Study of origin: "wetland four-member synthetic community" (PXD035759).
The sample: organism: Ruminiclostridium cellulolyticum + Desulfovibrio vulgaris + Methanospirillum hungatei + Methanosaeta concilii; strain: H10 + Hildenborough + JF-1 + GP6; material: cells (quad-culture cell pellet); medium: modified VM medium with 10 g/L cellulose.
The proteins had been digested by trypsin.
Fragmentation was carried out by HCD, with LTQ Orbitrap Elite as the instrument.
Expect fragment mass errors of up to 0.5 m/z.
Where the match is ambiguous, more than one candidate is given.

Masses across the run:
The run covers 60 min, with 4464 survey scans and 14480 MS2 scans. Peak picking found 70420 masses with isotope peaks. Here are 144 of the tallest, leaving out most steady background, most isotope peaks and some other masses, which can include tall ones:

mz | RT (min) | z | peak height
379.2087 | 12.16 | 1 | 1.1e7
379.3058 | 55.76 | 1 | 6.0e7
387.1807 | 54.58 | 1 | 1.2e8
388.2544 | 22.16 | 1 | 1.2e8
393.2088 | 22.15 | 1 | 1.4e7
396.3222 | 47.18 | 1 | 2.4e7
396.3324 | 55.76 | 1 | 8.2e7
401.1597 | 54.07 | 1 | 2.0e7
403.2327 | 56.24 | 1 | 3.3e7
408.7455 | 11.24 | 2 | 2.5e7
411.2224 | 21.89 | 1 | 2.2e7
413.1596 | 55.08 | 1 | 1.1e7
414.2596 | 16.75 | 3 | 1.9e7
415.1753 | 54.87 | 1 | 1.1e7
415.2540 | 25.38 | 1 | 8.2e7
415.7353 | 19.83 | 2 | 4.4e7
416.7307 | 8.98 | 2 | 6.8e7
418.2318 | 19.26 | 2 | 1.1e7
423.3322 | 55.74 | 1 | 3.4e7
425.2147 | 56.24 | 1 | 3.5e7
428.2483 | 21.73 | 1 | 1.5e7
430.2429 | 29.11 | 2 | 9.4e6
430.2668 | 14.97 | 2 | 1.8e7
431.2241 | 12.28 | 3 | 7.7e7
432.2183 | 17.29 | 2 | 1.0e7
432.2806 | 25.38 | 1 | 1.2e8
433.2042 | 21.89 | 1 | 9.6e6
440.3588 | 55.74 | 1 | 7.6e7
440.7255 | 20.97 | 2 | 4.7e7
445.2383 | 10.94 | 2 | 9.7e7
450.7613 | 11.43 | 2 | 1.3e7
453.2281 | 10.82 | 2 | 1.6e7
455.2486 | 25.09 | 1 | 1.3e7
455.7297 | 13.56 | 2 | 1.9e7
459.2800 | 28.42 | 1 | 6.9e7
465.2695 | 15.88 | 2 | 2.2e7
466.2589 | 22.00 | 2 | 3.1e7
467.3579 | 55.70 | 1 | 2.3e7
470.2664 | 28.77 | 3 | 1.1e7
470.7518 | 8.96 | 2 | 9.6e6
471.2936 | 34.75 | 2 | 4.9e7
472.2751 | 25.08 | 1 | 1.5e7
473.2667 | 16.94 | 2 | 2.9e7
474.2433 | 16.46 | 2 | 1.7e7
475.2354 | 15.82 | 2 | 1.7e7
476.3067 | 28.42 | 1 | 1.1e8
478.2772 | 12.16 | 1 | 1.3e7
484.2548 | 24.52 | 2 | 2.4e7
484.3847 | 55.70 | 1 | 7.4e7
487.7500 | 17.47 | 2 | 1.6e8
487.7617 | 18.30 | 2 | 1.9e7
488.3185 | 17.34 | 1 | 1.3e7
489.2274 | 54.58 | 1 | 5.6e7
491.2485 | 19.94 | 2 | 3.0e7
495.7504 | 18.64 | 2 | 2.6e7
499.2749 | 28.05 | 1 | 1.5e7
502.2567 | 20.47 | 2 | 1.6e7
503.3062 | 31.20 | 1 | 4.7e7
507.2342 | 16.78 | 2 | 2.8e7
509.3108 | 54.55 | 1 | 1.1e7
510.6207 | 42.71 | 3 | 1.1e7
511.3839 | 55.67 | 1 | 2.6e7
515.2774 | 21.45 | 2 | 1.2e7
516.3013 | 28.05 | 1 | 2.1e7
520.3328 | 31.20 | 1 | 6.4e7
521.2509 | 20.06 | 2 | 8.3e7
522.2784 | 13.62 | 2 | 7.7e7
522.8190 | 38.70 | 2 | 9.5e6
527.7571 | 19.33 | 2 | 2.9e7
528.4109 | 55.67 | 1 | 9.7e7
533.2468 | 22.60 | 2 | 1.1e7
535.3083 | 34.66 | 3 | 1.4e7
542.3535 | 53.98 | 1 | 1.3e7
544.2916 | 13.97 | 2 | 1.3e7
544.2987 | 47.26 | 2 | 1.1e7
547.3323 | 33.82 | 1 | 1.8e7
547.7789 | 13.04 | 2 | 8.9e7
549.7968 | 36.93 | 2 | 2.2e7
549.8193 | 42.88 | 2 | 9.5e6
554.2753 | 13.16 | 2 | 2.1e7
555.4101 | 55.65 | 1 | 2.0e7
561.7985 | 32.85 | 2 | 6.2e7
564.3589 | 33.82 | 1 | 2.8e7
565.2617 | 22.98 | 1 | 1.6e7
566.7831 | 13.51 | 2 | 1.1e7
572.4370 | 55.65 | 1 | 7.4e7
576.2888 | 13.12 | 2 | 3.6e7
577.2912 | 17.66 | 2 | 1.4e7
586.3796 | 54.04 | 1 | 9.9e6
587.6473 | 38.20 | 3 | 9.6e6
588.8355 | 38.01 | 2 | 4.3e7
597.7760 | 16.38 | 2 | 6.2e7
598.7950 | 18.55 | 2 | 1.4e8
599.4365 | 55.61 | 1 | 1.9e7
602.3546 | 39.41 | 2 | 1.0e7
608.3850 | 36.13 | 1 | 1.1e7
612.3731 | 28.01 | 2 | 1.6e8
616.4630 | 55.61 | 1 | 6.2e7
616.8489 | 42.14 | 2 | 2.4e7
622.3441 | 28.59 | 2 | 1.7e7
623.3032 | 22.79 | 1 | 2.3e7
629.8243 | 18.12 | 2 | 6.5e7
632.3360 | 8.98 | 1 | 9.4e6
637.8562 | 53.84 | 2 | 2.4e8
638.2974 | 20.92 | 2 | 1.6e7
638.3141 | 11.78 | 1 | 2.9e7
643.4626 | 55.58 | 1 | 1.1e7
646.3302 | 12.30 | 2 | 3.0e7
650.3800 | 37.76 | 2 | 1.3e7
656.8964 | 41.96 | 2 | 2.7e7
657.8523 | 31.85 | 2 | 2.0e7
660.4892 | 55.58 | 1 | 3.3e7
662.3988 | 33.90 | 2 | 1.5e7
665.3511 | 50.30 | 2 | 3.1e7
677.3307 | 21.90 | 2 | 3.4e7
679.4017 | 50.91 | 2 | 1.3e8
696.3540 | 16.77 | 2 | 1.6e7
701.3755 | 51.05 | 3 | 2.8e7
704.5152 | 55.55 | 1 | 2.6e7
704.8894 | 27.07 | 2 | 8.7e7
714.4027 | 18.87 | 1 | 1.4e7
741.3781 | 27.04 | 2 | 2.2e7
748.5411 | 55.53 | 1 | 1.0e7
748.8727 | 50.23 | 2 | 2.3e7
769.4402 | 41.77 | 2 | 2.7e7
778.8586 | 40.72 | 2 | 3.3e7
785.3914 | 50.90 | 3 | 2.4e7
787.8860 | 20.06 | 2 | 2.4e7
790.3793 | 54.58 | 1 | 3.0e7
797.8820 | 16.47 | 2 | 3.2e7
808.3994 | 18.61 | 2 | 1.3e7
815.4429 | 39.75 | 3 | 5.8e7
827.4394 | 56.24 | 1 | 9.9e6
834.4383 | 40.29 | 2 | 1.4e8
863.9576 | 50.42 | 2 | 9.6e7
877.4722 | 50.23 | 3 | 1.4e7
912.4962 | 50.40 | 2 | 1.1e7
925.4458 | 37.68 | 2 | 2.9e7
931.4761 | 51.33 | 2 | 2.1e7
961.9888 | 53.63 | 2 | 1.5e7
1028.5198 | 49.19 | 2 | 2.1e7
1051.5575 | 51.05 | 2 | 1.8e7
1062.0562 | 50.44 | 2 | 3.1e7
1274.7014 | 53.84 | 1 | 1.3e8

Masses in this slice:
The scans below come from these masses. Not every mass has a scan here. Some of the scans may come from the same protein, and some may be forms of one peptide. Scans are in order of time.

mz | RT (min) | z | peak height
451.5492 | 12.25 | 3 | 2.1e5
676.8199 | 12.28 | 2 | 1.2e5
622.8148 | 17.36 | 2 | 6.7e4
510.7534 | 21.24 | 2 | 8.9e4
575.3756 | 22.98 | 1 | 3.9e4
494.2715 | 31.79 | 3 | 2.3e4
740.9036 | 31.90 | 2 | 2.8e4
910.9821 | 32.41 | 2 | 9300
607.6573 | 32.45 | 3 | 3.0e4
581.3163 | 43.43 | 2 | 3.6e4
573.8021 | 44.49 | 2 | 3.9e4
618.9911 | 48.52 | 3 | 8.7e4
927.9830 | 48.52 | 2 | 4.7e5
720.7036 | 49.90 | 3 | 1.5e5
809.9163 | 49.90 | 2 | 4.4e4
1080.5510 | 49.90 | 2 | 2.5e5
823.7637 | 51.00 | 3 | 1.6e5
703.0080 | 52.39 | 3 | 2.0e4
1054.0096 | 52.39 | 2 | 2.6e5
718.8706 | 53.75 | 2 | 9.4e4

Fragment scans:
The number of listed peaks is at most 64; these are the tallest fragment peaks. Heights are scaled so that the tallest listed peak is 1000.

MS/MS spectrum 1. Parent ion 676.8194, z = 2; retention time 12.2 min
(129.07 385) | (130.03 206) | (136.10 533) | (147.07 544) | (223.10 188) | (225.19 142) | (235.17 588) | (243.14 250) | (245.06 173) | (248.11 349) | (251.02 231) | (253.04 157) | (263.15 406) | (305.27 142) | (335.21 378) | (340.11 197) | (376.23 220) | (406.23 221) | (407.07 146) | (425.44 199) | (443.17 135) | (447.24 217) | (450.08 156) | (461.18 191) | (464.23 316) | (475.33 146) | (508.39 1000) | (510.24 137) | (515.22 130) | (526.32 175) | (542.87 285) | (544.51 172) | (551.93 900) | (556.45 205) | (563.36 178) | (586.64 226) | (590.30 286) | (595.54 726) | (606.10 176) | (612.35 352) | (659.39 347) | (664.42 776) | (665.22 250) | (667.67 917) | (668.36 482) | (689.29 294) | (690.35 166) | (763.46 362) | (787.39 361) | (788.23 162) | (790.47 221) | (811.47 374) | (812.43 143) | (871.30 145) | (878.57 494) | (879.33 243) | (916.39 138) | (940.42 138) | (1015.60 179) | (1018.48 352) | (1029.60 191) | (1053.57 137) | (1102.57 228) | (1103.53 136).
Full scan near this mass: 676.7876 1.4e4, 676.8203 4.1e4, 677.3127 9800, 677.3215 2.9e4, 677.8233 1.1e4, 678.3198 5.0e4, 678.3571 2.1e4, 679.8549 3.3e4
ID: YSSHDVTVESTK
Assignment confidence: secure
Source protein: Sulfatase (Ccel_3382, B8I1N5)
Ion assignments: 129.07 y1-H2O; 147.07 y1; 223.10 a2; 248.11 y2; 251.02 b2; 335.21 y3; 447.24 a4 or y4-NH3; 464.23 y4; 475.33 b4; 508.39 y9++; 551.93 y10++; 563.36 y5; 590.30 b5; 595.54 y11++; 664.42 y6; 667.67 precursor-H2O++; 689.29 b6; 690.35 b6 isotope; 763.46 y7; 790.47 b7; 878.57 y8; 1015.60 y9; 1018.48 b9; 1102.57 y10; 1103.53 y10 isotope

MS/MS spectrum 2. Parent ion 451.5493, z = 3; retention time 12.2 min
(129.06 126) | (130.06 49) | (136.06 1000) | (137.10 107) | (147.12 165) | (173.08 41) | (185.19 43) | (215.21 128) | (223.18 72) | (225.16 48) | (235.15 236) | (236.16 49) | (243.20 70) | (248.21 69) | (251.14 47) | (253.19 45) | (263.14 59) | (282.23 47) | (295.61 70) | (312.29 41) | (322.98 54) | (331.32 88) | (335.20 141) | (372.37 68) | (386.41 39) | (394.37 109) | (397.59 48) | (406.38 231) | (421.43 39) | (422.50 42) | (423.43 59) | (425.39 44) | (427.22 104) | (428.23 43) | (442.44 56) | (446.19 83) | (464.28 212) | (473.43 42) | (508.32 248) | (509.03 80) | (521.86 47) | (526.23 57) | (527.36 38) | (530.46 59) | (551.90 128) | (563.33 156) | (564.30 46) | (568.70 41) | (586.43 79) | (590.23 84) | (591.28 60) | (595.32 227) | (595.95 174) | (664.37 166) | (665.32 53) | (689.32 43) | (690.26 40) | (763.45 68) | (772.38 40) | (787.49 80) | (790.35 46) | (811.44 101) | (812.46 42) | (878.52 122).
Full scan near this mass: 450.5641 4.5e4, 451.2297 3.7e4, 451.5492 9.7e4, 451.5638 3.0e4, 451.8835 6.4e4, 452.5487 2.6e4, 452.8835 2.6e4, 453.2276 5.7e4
The same neutral mass as scan 1, in a different charge state and at about the same time. Recurring here: that scan's y4, y5, y6, y7, y8, y9++, y10++ and y11++.
ID: YSSHDVTVESTK
Assignment confidence: secure
Source protein: Sulfatase (Ccel_3382, B8I1N5)
Ion assignments: 129.06 y1-H2O; 136.06 Y immonium; 147.12 y1; 223.18 a2; 248.21 y2; 251.14 b2; 295.61 b5++; 335.20 y3; 446.19 y4-H2O; 464.28 y4; 508.32 y9++; 551.90 y10++; 563.33 y5; 564.30 y5 isotope; 590.23 b5; 595.32 y11++; 664.37 y6; 665.32 y6 isotope; 689.32 b6; 763.45 y7; 772.38 b7-H2O; 790.35 b7; 878.52 y8

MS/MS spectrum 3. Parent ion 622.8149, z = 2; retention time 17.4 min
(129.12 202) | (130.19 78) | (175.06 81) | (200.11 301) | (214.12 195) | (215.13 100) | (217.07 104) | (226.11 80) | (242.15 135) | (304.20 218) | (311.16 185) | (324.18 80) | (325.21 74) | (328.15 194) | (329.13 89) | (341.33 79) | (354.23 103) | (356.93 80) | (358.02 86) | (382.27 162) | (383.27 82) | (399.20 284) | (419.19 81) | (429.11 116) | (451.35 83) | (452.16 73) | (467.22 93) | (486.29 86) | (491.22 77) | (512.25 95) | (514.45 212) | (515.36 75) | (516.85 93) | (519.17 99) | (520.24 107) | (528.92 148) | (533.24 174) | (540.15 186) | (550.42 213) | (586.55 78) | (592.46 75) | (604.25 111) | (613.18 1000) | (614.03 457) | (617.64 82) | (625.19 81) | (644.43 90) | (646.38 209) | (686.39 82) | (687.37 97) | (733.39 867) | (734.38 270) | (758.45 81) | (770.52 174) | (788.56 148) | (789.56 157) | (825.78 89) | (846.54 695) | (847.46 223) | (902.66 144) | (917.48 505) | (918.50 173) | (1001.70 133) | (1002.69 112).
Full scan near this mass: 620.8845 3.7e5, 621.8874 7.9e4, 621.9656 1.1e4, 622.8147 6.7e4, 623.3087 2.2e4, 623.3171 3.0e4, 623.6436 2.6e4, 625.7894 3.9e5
ID: AGAQAISINDER
Assignment confidence: secure
Source protein: Division initiation protein (Ccel_0569, B8I726)
Ion assignments: 129.12 b2; 175.06 y1; 200.11 b3; 304.20 y2; 311.16 b4-NH3; 328.15 b4; 382.27 b5-NH3; 399.20 b5; 419.19 y3; 512.25 b6; 533.24 y4; 646.38 y5; 733.39 y6; 734.38 y6 isotope; 846.54 y7; 847.46 y7 isotope; 917.48 y8; 918.50 y8 isotope

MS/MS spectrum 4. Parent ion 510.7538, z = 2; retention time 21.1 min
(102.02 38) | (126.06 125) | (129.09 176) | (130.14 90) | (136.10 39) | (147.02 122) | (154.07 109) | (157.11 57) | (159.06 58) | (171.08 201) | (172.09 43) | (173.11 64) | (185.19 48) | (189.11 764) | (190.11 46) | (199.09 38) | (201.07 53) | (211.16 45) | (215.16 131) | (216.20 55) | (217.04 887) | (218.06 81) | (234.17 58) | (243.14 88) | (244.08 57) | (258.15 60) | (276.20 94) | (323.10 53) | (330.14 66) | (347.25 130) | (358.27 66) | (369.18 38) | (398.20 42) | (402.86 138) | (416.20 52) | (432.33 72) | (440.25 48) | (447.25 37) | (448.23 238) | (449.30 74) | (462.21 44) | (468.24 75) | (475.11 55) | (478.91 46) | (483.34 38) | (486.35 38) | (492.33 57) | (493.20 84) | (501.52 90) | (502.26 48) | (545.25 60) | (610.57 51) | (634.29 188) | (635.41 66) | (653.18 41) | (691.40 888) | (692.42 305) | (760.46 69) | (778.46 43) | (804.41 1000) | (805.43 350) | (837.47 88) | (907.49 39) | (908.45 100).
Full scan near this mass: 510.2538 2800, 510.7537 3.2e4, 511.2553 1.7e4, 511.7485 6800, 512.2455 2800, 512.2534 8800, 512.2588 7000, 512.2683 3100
ID: SELGWTAEK
Assignment confidence: secure
Source protein: UDP-glucose 4-epimerase (Ccel_0367, B8I5T5)
Ion assignments: 129.09 y1-H2O; 147.02 y1; 159.06 W immonium; 189.11 a2; 199.09 b2-H2O; 217.04 b2; 258.15 y2-H2O; 276.20 y2; 347.25 y3; 369.18 b4-H2O; 402.86 y7++; 448.23 y4; 449.30 y4 isotope; 501.52 precursor-H2O++; 545.25 a5; 634.29 y5; 635.41 y5 isotope; 691.40 y6; 692.42 y6 isotope; 804.41 y7; 805.43 y7 isotope

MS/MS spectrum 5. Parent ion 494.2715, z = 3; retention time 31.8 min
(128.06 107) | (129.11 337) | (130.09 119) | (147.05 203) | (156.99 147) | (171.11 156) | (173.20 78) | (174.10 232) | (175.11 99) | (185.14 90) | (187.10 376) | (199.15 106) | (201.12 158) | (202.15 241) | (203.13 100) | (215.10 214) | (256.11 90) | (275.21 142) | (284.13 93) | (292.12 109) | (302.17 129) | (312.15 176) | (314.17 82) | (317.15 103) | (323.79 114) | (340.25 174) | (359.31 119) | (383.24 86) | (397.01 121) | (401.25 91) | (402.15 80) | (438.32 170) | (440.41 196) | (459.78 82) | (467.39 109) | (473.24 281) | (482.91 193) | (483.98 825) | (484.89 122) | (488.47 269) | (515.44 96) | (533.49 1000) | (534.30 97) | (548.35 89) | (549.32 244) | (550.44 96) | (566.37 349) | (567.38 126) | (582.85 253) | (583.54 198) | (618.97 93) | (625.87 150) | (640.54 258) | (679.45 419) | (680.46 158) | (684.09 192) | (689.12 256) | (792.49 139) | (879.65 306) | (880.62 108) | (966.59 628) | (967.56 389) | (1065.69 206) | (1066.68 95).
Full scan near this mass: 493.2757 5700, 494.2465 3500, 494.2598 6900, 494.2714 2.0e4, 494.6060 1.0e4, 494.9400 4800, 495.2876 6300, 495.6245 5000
ID: NSDVVSSLIQYKK
Assignment confidence: secure
Source protein: Division initiation protein (Ccel_0569, B8I726)
Ion assignments: 129.11 y1-H2O; 147.05 y1; 174.10 a2; 202.15 b2; 275.21 y2; 317.15 b3; 340.25 y5++; 397.01 y6++; 438.32 y3; 440.41 y7++; 483.98 y8++; 488.47 precursor-H2O+++; 533.49 y9++; 548.35 y4-H2O; 549.32 y4-NH3; 550.44 y4-NH3 isotope; 566.37 y4; 567.38 y4 isotope; 582.85 y10++; 640.54 y11++; 679.45 y5; 680.46 y5 isotope; 684.09 y12++; 792.49 y6; 879.65 y7; 880.62 y7 isotope; 966.59 y8; 967.56 y8 isotope; 1065.69 y9; 1066.68 y9 isotope

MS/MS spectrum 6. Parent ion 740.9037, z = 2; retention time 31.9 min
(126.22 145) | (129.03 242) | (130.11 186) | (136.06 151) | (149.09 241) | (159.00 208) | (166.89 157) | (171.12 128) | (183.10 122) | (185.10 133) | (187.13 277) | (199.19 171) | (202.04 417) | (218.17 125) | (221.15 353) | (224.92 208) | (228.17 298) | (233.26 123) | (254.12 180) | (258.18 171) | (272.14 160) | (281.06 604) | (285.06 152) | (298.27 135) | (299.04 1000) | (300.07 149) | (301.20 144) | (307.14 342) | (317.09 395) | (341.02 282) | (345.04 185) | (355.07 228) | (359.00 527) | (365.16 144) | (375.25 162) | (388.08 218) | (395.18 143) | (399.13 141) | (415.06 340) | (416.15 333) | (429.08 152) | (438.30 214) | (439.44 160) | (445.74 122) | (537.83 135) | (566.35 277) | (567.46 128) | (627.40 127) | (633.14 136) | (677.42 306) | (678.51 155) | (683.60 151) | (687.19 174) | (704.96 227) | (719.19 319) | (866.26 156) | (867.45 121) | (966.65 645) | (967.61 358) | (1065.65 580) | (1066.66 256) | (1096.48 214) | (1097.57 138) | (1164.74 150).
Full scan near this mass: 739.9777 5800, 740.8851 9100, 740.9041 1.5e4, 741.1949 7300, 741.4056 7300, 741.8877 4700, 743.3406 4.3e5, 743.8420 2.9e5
Same neutral mass as scan 5, at another charge and at about the same time. The peaks in common include scan 5's b2, b3, y3, y4, y8 and y9.
ID: NSDVVSSLIQYKK
Assignment confidence: secure
Source protein: Division initiation protein (Ccel_0569, B8I726)
Ion assignments: 136.06 Y immonium; 185.10 b2-NH3; 202.04 b2; 258.18 y2-NH3; 299.04 b3-H2O; 317.09 b3; 399.13 b4-NH3; 438.30 y3; 566.35 y4; 567.46 y4 isotope; 966.65 y8; 967.61 y8 isotope; 1065.65 y9; 1066.66 y9 isotope; 1164.74 y10

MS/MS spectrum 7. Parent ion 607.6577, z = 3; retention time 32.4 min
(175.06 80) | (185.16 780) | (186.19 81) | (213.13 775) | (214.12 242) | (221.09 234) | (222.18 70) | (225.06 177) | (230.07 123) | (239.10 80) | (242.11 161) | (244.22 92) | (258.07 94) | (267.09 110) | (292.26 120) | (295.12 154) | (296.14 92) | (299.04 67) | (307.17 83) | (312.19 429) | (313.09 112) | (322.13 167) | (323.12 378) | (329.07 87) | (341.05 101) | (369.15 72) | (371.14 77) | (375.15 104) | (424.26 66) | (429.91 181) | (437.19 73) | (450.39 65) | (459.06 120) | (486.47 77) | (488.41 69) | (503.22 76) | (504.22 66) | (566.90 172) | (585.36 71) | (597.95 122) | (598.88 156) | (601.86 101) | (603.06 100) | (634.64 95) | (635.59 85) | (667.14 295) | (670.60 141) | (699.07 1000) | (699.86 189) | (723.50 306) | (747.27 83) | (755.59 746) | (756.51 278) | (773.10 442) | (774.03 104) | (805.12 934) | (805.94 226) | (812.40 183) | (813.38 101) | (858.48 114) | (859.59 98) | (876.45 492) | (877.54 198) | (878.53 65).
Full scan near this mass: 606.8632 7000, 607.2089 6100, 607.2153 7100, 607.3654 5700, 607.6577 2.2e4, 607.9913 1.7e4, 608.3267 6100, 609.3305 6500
ID: VIVLGATYKPNIDDM(ox)R
Assignment confidence: secure
Source protein: Nucleotide sugar dehydrogenase (Ccel_2929, B8I8C3)
Ion assignments: 175.06 y1; 185.16 a2; 213.13 b2; 312.19 b3; 322.13 y2; 437.19 y3; 503.22 y8++; 601.86 precursor-H2O+++; 670.60 y11++; 699.07 y12++; 755.59 y13++; 805.12 y14++; 876.45 y7; 877.54 y7 isotope

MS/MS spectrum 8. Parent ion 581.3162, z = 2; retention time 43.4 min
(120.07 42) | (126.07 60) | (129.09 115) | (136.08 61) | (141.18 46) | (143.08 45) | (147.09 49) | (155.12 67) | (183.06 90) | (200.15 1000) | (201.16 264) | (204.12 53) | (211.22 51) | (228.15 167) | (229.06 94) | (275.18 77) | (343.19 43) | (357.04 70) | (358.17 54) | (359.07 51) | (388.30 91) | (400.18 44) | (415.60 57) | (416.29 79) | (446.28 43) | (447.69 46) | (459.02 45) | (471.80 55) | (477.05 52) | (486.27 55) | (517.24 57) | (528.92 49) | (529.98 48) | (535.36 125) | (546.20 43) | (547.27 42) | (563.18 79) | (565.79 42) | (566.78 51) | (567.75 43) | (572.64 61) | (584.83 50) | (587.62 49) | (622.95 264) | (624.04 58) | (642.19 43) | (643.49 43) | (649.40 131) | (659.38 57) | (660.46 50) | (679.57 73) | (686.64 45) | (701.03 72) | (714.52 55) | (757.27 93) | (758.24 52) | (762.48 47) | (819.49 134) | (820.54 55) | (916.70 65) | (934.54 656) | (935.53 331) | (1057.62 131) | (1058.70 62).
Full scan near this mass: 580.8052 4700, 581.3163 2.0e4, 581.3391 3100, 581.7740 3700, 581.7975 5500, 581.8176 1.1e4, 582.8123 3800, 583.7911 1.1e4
ID: NIDGLNFLAGK
Assignment confidence: secure
Source protein: Glucose-6-phosphate isomerase (pgi, B8I1X3)
Ion assignments: 120.07 F immonium; 129.09 y1-H2O; 147.09 y1; 200.15 a2; 204.12 y2; 211.22 b2-NH3; 228.15 b2; 275.18 y3; 343.19 b3; 388.30 y4; 400.18 b4; 535.36 y5; 649.40 y6; 757.27 b7-NH3; 758.24 b7-NH3 isotope; 762.48 y7; 819.49 y8; 820.54 y8 isotope; 934.54 y9; 935.53 y9 isotope

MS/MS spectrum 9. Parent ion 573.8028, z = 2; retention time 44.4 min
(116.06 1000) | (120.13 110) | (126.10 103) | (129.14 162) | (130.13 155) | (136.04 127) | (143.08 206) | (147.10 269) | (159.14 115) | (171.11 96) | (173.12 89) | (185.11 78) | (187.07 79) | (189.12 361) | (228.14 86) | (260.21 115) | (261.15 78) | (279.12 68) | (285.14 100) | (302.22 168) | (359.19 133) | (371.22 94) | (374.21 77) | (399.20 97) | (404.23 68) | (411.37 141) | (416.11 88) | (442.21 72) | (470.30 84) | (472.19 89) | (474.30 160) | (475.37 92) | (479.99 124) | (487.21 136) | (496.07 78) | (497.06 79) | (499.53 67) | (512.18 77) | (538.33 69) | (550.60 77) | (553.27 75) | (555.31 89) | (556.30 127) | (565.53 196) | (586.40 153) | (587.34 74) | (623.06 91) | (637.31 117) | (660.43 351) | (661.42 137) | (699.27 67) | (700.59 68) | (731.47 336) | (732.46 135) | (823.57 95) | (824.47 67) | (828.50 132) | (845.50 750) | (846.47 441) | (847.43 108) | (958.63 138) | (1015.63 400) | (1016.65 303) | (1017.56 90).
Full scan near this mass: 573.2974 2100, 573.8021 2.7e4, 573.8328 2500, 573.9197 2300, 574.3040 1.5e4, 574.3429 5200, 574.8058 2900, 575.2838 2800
ID: MGINAWDVIK
Assignment confidence: secure
Source protein: Nucleotide sugar dehydrogenase (Ccel_2929, B8I8C3)
Ion assignments: 129.14 y1-H2O; 147.10 y1; 159.14 W immonium; 171.11 b2-H2O; 189.12 b2; 260.21 y2; 302.22 b3; 359.19 y3; 399.20 b4-NH3; 416.11 b4; 470.30 b5-NH3; 474.30 y4; 479.99 y8++; 487.21 b5; 660.43 y5; 661.42 y5 isotope; 731.47 y6; 732.46 y6 isotope; 828.50 y7-NH3; 845.50 y7; 846.47 y7 isotope; 958.63 y8; 1015.63 y9; 1016.65 y9 isotope

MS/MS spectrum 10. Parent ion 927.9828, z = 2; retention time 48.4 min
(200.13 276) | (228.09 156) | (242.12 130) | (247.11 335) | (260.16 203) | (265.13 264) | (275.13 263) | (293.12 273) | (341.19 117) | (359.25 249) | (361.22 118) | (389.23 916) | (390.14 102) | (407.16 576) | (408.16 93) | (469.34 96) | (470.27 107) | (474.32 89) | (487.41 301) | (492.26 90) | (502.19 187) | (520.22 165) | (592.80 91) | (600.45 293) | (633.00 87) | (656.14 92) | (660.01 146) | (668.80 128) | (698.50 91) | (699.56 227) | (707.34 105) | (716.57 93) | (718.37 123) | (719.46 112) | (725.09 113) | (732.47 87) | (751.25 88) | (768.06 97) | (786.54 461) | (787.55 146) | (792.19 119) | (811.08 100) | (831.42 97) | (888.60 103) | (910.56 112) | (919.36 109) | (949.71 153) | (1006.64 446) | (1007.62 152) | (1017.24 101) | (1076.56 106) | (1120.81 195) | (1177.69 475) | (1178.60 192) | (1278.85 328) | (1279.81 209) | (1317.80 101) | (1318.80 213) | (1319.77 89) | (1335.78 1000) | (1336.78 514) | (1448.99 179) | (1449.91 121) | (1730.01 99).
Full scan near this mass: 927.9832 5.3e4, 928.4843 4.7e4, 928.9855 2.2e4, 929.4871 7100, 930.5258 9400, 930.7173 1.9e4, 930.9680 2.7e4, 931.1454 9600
ID: EYNLGTGNGYSVLQVIK
Assignment confidence: secure
Source protein: UDP-glucose 4-epimerase (Ccel_0367, B8I5T5)
Ion assignments: 260.16 y2; 265.13 a2; 275.13 b2-H2O; 293.12 b2; 359.25 y3; 389.23 b3-H2O; 407.16 b3; 408.16 b3 isotope; 469.34 y4-H2O; 470.27 y4-NH3; 487.41 y4; 492.26 a4; 502.19 b4-H2O; 520.22 b4; 600.45 y5; 699.56 y6; 707.34 a7; 718.37 b7-NH3; 725.09 y14++; 786.54 y7; 787.55 y7 isotope; 831.42 b8-H2O; 949.71 y8; 1006.64 y9; 1007.62 y9 isotope; 1120.81 y10; 1177.69 y11; 1178.60 y11 isotope; 1278.85 y12; 1279.81 y12 isotope; 1317.80 y13-H2O; 1335.78 y13; 1336.78 y13 isotope; 1448.99 y14; 1449.91 y14 isotope

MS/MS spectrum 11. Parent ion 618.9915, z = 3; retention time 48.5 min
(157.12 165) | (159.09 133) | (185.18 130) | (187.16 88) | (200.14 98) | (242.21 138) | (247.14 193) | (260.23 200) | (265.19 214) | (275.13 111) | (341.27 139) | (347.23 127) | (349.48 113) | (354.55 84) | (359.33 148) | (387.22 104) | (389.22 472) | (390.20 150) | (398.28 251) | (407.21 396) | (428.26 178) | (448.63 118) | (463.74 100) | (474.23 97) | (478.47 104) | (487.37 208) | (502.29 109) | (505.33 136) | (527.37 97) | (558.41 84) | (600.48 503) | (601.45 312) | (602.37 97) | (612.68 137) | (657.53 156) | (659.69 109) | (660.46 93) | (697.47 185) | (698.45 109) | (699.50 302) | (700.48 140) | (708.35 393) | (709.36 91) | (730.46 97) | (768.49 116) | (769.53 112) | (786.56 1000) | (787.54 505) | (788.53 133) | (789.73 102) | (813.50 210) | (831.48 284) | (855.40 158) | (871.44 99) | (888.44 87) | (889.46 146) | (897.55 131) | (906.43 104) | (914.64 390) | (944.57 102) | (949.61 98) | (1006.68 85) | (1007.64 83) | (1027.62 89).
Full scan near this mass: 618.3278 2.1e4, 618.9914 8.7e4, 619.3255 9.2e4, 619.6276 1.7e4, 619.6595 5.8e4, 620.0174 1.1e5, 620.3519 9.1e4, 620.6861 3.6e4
The same neutral mass as scan 10, at another charge and at about the same time. The peaks in common include that scan's y2, y3, y4, y5, y6, y7, y8 and y9.
ID: EYNLGTGNGYSVLQVIK
Assignment confidence: secure
Source protein: UDP-glucose 4-epimerase (Ccel_0367, B8I5T5)
Ion assignments: 242.21 y2-H2O; 260.23 y2; 265.19 a2; 275.13 b2-H2O; 341.27 y3-H2O; 359.33 y3; 389.22 b3-H2O; 407.21 b3; 487.37 y4; 502.29 b4-H2O; 600.48 y5; 699.50 y6; 700.48 y6 isotope; 786.56 y7; 787.54 y7 isotope; 888.44 b9-H2O; 906.43 b9; 949.61 y8; 1006.68 y9

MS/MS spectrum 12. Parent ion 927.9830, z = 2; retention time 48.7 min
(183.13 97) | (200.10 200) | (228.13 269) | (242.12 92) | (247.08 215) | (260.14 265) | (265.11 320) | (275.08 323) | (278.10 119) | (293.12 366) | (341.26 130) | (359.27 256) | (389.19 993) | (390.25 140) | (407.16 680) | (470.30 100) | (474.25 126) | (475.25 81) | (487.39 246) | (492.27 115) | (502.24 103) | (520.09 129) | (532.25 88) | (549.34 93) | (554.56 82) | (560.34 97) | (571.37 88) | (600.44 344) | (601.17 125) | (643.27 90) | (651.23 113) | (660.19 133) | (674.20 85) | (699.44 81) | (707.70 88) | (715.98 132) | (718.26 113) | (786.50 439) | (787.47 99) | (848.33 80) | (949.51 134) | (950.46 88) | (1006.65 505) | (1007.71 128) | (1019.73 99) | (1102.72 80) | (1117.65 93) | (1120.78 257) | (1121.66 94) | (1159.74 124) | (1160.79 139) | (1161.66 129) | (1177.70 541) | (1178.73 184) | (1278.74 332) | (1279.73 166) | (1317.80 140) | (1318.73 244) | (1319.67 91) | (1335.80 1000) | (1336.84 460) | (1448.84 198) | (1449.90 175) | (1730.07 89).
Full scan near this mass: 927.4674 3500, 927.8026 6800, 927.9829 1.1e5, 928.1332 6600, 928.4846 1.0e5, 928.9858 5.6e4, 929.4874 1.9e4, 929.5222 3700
The same precursor as scan 10 and at about the same time. The peaks in common include scan 10's y7, y8, y9, y10, y11, y12, y13 and y14.
ID: EYNLGTGNGYSVLQVIK
Assignment confidence: secure
Source protein: UDP-glucose 4-epimerase (Ccel_0367, B8I5T5)
Ion assignments: 242.12 y2-H2O; 260.14 y2; 265.11 a2; 275.08 b2-H2O; 293.12 b2; 341.26 y3-H2O; 359.27 y3; 389.19 b3-H2O; 407.16 b3; 470.30 y4-NH3; 487.39 y4; 492.27 a4; 502.24 b4-H2O; 549.34 a5; 560.34 b5-NH3; 600.44 y5; 699.44 y6; 715.98 y14-H2O++; 718.26 b7-NH3; 786.50 y7; 787.47 y7 isotope; 949.51 y8; 950.46 y8 isotope; 1006.65 y9; 1007.71 y9 isotope; 1102.72 y10-H2O; 1120.78 y10; 1121.66 y10 isotope; 1159.74 y11-H2O; 1177.70 y11; 1178.73 y11 isotope; 1278.74 y12; 1279.73 y12 isotope; 1317.80 y13-H2O; 1318.73 y13-NH3; 1319.67 y13-NH3 isotope; 1335.80 y13; 1336.84 y13 isotope; 1448.84 y14; 1449.90 y14 isotope

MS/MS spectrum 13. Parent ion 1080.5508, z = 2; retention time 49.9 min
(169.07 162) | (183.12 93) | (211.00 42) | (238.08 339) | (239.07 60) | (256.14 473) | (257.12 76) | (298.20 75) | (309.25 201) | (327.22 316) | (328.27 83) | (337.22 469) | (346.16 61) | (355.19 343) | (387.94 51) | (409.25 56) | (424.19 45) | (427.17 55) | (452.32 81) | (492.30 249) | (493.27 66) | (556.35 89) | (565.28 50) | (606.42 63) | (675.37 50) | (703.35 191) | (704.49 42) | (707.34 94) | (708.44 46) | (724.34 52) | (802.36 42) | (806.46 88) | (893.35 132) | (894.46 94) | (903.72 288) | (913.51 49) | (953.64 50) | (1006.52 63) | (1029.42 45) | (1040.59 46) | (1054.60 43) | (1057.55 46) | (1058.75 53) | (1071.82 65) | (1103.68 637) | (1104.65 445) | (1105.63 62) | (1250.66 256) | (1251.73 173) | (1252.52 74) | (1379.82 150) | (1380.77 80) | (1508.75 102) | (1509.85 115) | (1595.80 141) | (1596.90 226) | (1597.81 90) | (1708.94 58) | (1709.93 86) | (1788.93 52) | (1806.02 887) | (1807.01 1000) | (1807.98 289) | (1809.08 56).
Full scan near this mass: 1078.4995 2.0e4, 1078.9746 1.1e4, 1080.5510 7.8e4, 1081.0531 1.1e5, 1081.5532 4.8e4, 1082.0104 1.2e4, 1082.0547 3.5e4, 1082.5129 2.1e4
ID: PASVPISEEFPLSVTNPYGR
Assignment confidence: secure
Source protein: UDP-glucose 4-epimerase (Ccel_0367, B8I5T5)
Ion assignments: 169.07 b2; 238.08 b3-H2O; 256.14 b3; 327.22 a4; 337.22 b4-H2O; 355.19 b4; 424.19 a5; 452.32 b5; 492.30 y4; 493.27 y4 isotope; 565.28 b6; 606.42 y5; 707.34 y6; 708.44 y6 isotope; 806.46 y7; 893.35 y8; 894.46 y8 isotope; 903.72 y16++; 1006.52 y9; 1057.55 b10; 1103.68 y10; 1104.65 y10 isotope; 1250.66 y11; 1251.73 y11 isotope; 1379.82 y12; 1380.77 y12 isotope; 1508.75 y13; 1509.85 y13 isotope; 1595.80 y14; 1708.94 y15; 1788.93 y16-NH3; 1806.02 y16; 1807.01 y16 isotope

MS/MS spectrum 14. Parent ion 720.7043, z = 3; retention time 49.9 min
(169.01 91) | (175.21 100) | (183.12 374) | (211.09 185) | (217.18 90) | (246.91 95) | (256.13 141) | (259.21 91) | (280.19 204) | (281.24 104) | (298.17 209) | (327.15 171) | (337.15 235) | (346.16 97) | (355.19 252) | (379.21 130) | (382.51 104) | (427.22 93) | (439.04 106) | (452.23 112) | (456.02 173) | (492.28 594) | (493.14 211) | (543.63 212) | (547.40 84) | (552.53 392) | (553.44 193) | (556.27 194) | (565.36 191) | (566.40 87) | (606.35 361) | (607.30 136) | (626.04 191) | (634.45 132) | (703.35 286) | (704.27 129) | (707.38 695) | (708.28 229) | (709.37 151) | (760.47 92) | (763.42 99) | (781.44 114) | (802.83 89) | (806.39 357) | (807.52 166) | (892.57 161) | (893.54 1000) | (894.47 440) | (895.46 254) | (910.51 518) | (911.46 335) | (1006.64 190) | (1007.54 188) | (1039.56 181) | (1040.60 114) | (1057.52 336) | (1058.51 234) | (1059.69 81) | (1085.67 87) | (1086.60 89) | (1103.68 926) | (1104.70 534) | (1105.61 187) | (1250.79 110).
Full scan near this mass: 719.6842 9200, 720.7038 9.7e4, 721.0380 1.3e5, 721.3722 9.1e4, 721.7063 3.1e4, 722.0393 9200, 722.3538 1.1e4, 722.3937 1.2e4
Same neutral mass as scan 13, in a different charge state and at about the same time. Shared peaks include scan 13's y4, y5, y6, y7, y8, y9, y10 and y11.
ID: PASVPISEEFPLSVTNPYGR
Assignment confidence: secure
Source protein: UDP-glucose 4-epimerase (Ccel_0367, B8I5T5)
Ion assignments: 175.21 y1; 246.91 y4++; 256.13 b3; 337.15 b4-H2O; 355.19 b4; 452.23 b5; 492.28 y4; 493.14 y4 isotope; 547.40 b6-H2O; 552.53 y10++; 565.36 b6; 566.40 b6 isotope; 606.35 y5; 607.30 y5 isotope; 626.04 y11++; 634.45 b12++ or b7-H2O; 707.38 y6; 708.28 y6 isotope; 763.42 b8-H2O; 781.44 b8; 806.39 y7; 807.52 y7 isotope; 893.54 y8; 894.47 y8 isotope; 910.51 b9; 911.46 b9 isotope; 1006.64 y9; 1039.56 b10-H2O; 1040.60 b10-H2O isotope; 1057.52 b10; 1058.51 b10 isotope; 1086.60 y10-NH3; 1103.68 y10; 1104.70 y10 isotope; 1250.79 y11

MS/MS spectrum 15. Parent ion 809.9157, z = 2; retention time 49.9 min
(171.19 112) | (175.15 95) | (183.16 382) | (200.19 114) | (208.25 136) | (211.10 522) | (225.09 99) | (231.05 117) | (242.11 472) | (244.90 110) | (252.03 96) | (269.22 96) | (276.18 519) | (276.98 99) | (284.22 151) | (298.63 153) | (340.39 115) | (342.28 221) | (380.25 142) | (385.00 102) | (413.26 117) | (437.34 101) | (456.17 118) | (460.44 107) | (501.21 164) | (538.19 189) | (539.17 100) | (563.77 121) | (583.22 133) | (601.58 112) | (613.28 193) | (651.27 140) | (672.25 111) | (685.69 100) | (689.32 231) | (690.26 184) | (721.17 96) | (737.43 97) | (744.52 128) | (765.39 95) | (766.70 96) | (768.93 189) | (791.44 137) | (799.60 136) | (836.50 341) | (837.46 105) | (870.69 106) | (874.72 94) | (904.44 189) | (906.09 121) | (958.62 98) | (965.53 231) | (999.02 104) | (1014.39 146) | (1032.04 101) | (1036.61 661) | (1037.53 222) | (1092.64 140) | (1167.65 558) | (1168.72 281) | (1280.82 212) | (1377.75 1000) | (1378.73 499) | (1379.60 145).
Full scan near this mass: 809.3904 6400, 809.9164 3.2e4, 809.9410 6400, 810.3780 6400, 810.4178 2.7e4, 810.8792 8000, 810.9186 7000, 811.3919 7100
ID: LQPLMAEANIFDTR
Assignment confidence: secure
Source protein: Nucleotide sugar dehydrogenase (Ccel_2929, B8I8C3)
Ion assignments: 175.15 y1; 225.09 b2-NH3; 242.11 b2; 276.18 y2; 538.19 y4; 651.27 y5; 765.39 y6; 836.50 y7; 965.53 y8; 1036.61 y9; 1037.53 y9 isotope; 1167.65 y10; 1168.72 y10 isotope; 1280.82 y11; 1377.75 y12; 1378.73 y12 isotope

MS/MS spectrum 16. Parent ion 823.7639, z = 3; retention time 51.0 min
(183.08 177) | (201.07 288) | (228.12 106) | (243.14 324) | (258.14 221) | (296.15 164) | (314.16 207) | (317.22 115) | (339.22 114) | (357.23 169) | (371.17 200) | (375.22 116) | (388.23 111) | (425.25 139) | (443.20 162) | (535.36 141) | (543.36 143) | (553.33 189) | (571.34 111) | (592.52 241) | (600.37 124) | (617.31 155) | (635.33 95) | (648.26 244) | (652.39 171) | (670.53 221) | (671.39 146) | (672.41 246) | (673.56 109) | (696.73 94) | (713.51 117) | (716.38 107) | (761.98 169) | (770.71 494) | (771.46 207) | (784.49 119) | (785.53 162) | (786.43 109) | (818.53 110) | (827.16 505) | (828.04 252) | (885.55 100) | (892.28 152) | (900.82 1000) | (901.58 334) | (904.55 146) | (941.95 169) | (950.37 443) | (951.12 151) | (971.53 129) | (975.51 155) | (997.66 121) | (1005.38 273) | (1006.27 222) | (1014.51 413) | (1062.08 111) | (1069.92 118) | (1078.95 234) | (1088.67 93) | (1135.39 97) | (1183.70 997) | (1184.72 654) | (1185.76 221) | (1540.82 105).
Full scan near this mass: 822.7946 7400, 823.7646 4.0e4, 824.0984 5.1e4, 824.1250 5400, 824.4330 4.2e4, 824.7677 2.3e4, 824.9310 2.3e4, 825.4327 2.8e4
ID: EALEQVFINNQPDSVIHFAGLK
Assignment confidence: secure
Source protein: UDP-glucose 4-epimerase (Ccel_0367, B8I5T5)
Ion assignments: 183.08 b2-H2O; 201.07 b2; 296.15 b3-H2O; 314.16 b3; 317.22 y3; 388.23 y4; 425.25 b4-H2O; 443.20 b4; 535.36 y5; 553.33 b5-H2O; 571.34 b5; 592.52 y11++; 652.39 b6-H2O; 672.41 y6; 673.56 y6 isotope; 713.51 y13++; 770.71 y14++; 784.49 b14-H2O++; 785.53 y7; 827.16 y15++; 900.82 y16++; 950.37 y17++; 971.53 y9; 1014.51 y18++; 1078.95 y19++; 1135.39 y20++; 1183.70 y11; 1184.72 y11 isotope

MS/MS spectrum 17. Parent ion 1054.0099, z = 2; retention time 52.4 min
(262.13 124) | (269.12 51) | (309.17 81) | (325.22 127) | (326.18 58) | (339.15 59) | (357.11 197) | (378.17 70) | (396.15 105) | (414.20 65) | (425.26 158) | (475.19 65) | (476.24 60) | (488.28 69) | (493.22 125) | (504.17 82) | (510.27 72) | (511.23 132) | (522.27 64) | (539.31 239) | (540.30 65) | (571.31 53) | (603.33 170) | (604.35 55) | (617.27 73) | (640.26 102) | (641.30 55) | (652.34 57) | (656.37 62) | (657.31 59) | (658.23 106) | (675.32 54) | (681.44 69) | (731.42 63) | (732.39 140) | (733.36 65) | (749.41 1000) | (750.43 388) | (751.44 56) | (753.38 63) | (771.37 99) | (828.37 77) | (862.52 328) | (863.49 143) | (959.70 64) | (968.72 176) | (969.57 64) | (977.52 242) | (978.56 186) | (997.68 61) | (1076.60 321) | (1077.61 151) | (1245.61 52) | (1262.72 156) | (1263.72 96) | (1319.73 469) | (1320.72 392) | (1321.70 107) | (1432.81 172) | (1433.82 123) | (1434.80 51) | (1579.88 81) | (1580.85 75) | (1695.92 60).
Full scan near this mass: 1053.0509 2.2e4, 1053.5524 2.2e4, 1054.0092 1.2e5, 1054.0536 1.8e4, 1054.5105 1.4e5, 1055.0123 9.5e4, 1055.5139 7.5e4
ID: NGPGSDFLGWVDLPLNYDK
Assignment confidence: secure
Source protein: Glucose-6-phosphate isomerase (pgi, B8I1X3)
Ion assignments: 262.13 y2; 269.12 b3; 309.17 b4-NH3; 326.18 b4; 396.15 b5-NH3; 425.26 y3; 510.27 b6-H2O; 511.23 b6-NH3; 522.27 y4-NH3; 539.31 y4; 540.30 y4 isotope; 652.34 y5; 658.23 b7-NH3; 675.32 b7; 731.42 y6-H2O; 732.39 y6-NH3; 733.36 y6-NH3 isotope; 749.41 y6; 750.43 y6 isotope; 771.37 b8-NH3; 828.37 b9-NH3; 862.52 y7; 863.49 y7 isotope; 968.72 y17++; 977.52 y8; 978.56 y8 isotope; 1076.60 y9; 1077.61 y9 isotope; 1245.61 b12; 1262.72 y10; 1263.72 y10 isotope; 1319.73 y11; 1320.72 y11 isotope; 1432.81 y12; 1433.82 y12 isotope; 1579.88 y13; 1580.85 y13 isotope

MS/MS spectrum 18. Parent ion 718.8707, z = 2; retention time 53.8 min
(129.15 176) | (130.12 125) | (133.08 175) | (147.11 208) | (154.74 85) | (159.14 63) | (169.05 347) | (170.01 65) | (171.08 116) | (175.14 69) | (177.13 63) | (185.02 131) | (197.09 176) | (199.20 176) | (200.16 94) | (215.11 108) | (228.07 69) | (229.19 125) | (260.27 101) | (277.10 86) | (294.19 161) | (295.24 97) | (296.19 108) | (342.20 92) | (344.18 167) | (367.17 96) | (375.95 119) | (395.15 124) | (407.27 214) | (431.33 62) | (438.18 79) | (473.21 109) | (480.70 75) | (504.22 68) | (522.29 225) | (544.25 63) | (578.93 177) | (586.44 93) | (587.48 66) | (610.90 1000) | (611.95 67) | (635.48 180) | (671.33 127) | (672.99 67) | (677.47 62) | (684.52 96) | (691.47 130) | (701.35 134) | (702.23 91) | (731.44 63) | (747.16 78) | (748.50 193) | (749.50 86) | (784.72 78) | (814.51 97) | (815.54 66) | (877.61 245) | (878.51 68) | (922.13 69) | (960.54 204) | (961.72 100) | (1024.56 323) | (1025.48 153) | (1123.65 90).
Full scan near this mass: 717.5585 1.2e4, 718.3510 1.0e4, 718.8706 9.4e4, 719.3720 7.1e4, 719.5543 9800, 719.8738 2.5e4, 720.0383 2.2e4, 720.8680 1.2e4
ID: ESPVM(ox)ELIDLFK
Assignment confidence: secure
Source protein: Nucleotide sugar dehydrogenase (Ccel_2929, B8I8C3)
Ion assignments: 129.15 y1-H2O; 147.11 y1; 294.19 y2; 296.19 b3-H2O; 395.15 b4-H2O; 407.27 y3; 522.29 y4; 610.90 y10++; 635.48 y5; 671.33 b6-H2O; 731.44 y6-NH3; 748.50 y6; 749.50 y6 isotope; 877.61 y7; 878.51 y7 isotope; 1024.56 y8; 1025.48 y8 isotope; 1123.65 y9

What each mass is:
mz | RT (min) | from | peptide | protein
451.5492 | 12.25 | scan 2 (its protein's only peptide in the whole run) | YSSHDVTVESTK | Sulfatase (B8I1N5) (rests on one peptide)
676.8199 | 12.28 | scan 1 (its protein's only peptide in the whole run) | YSSHDVTVESTK | Sulfatase (B8I1N5) (rests on one peptide)
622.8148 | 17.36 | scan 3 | AGAQAISINDER | Division initiation protein (B8I726)
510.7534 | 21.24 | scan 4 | SELGWTAEK | UDP-glucose 4-epimerase (B8I5T5)
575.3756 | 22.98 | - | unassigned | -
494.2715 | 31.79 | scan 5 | NSDVVSSLIQYKK | Division initiation protein (B8I726)
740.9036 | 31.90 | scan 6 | NSDVVSSLIQYKK | Division initiation protein (B8I726)
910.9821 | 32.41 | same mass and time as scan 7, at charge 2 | VIVLGATYKPNIDDM(ox)R | Nucleotide sugar dehydrogenase (B8I8C3)
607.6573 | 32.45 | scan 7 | VIVLGATYKPNIDDM(ox)R | Nucleotide sugar dehydrogenase (B8I8C3)
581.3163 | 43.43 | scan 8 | NIDGLNFLAGK | pgi
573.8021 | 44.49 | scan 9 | MGINAWDVIK | Nucleotide sugar dehydrogenase (B8I8C3)
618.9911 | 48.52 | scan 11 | EYNLGTGNGYSVLQVIK | UDP-glucose 4-epimerase (B8I5T5)
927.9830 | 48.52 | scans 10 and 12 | EYNLGTGNGYSVLQVIK | UDP-glucose 4-epimerase (B8I5T5)
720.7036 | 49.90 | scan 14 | PASVPISEEFPLSVTNPYGR | UDP-glucose 4-epimerase (B8I5T5)
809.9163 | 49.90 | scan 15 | LQPLMAEANIFDTR | Nucleotide sugar dehydrogenase (B8I8C3)
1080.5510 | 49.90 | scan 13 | PASVPISEEFPLSVTNPYGR | UDP-glucose 4-epimerase (B8I5T5)
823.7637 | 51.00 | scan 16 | EALEQVFINNQPDSVIHFAGLK | UDP-glucose 4-epimerase (B8I5T5)
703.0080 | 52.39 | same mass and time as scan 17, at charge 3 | NGPGSDFLGWVDLPLNYDK | pgi
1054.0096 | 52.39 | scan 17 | NGPGSDFLGWVDLPLNYDK | pgi
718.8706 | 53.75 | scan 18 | ESPVM(ox)ELIDLFK | Nucleotide sugar dehydrogenase (B8I8C3)

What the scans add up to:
- Scans 3, 5 and 6: 2 peptides of Division initiation protein (Ccel_0569, B8I726). These scans cover residues 141-152 and 194-206 of its 243 residues.
- Scans 4, 10, 11, 12, 13, 14 and 16: 4 peptides of UDP-glucose 4-epimerase (Ccel_0367, B8I5T5). These scans cover residues 63-84, 131-150, 258-274 and 308-316 of its 337 residues.
- Scans 7, 9, 15 and 18: 4 peptides of Nucleotide sugar dehydrogenase (Ccel_2929, B8I8C3). These scans cover residues 233-242, 313-340 and 391-404 of its 424 residues.
- Scans 8 and 17: 2 peptides of Glucose-6-phosphate isomerase (pgi, B8I1X3). These scans cover residues 38-56 and 346-356 of its 450 residues.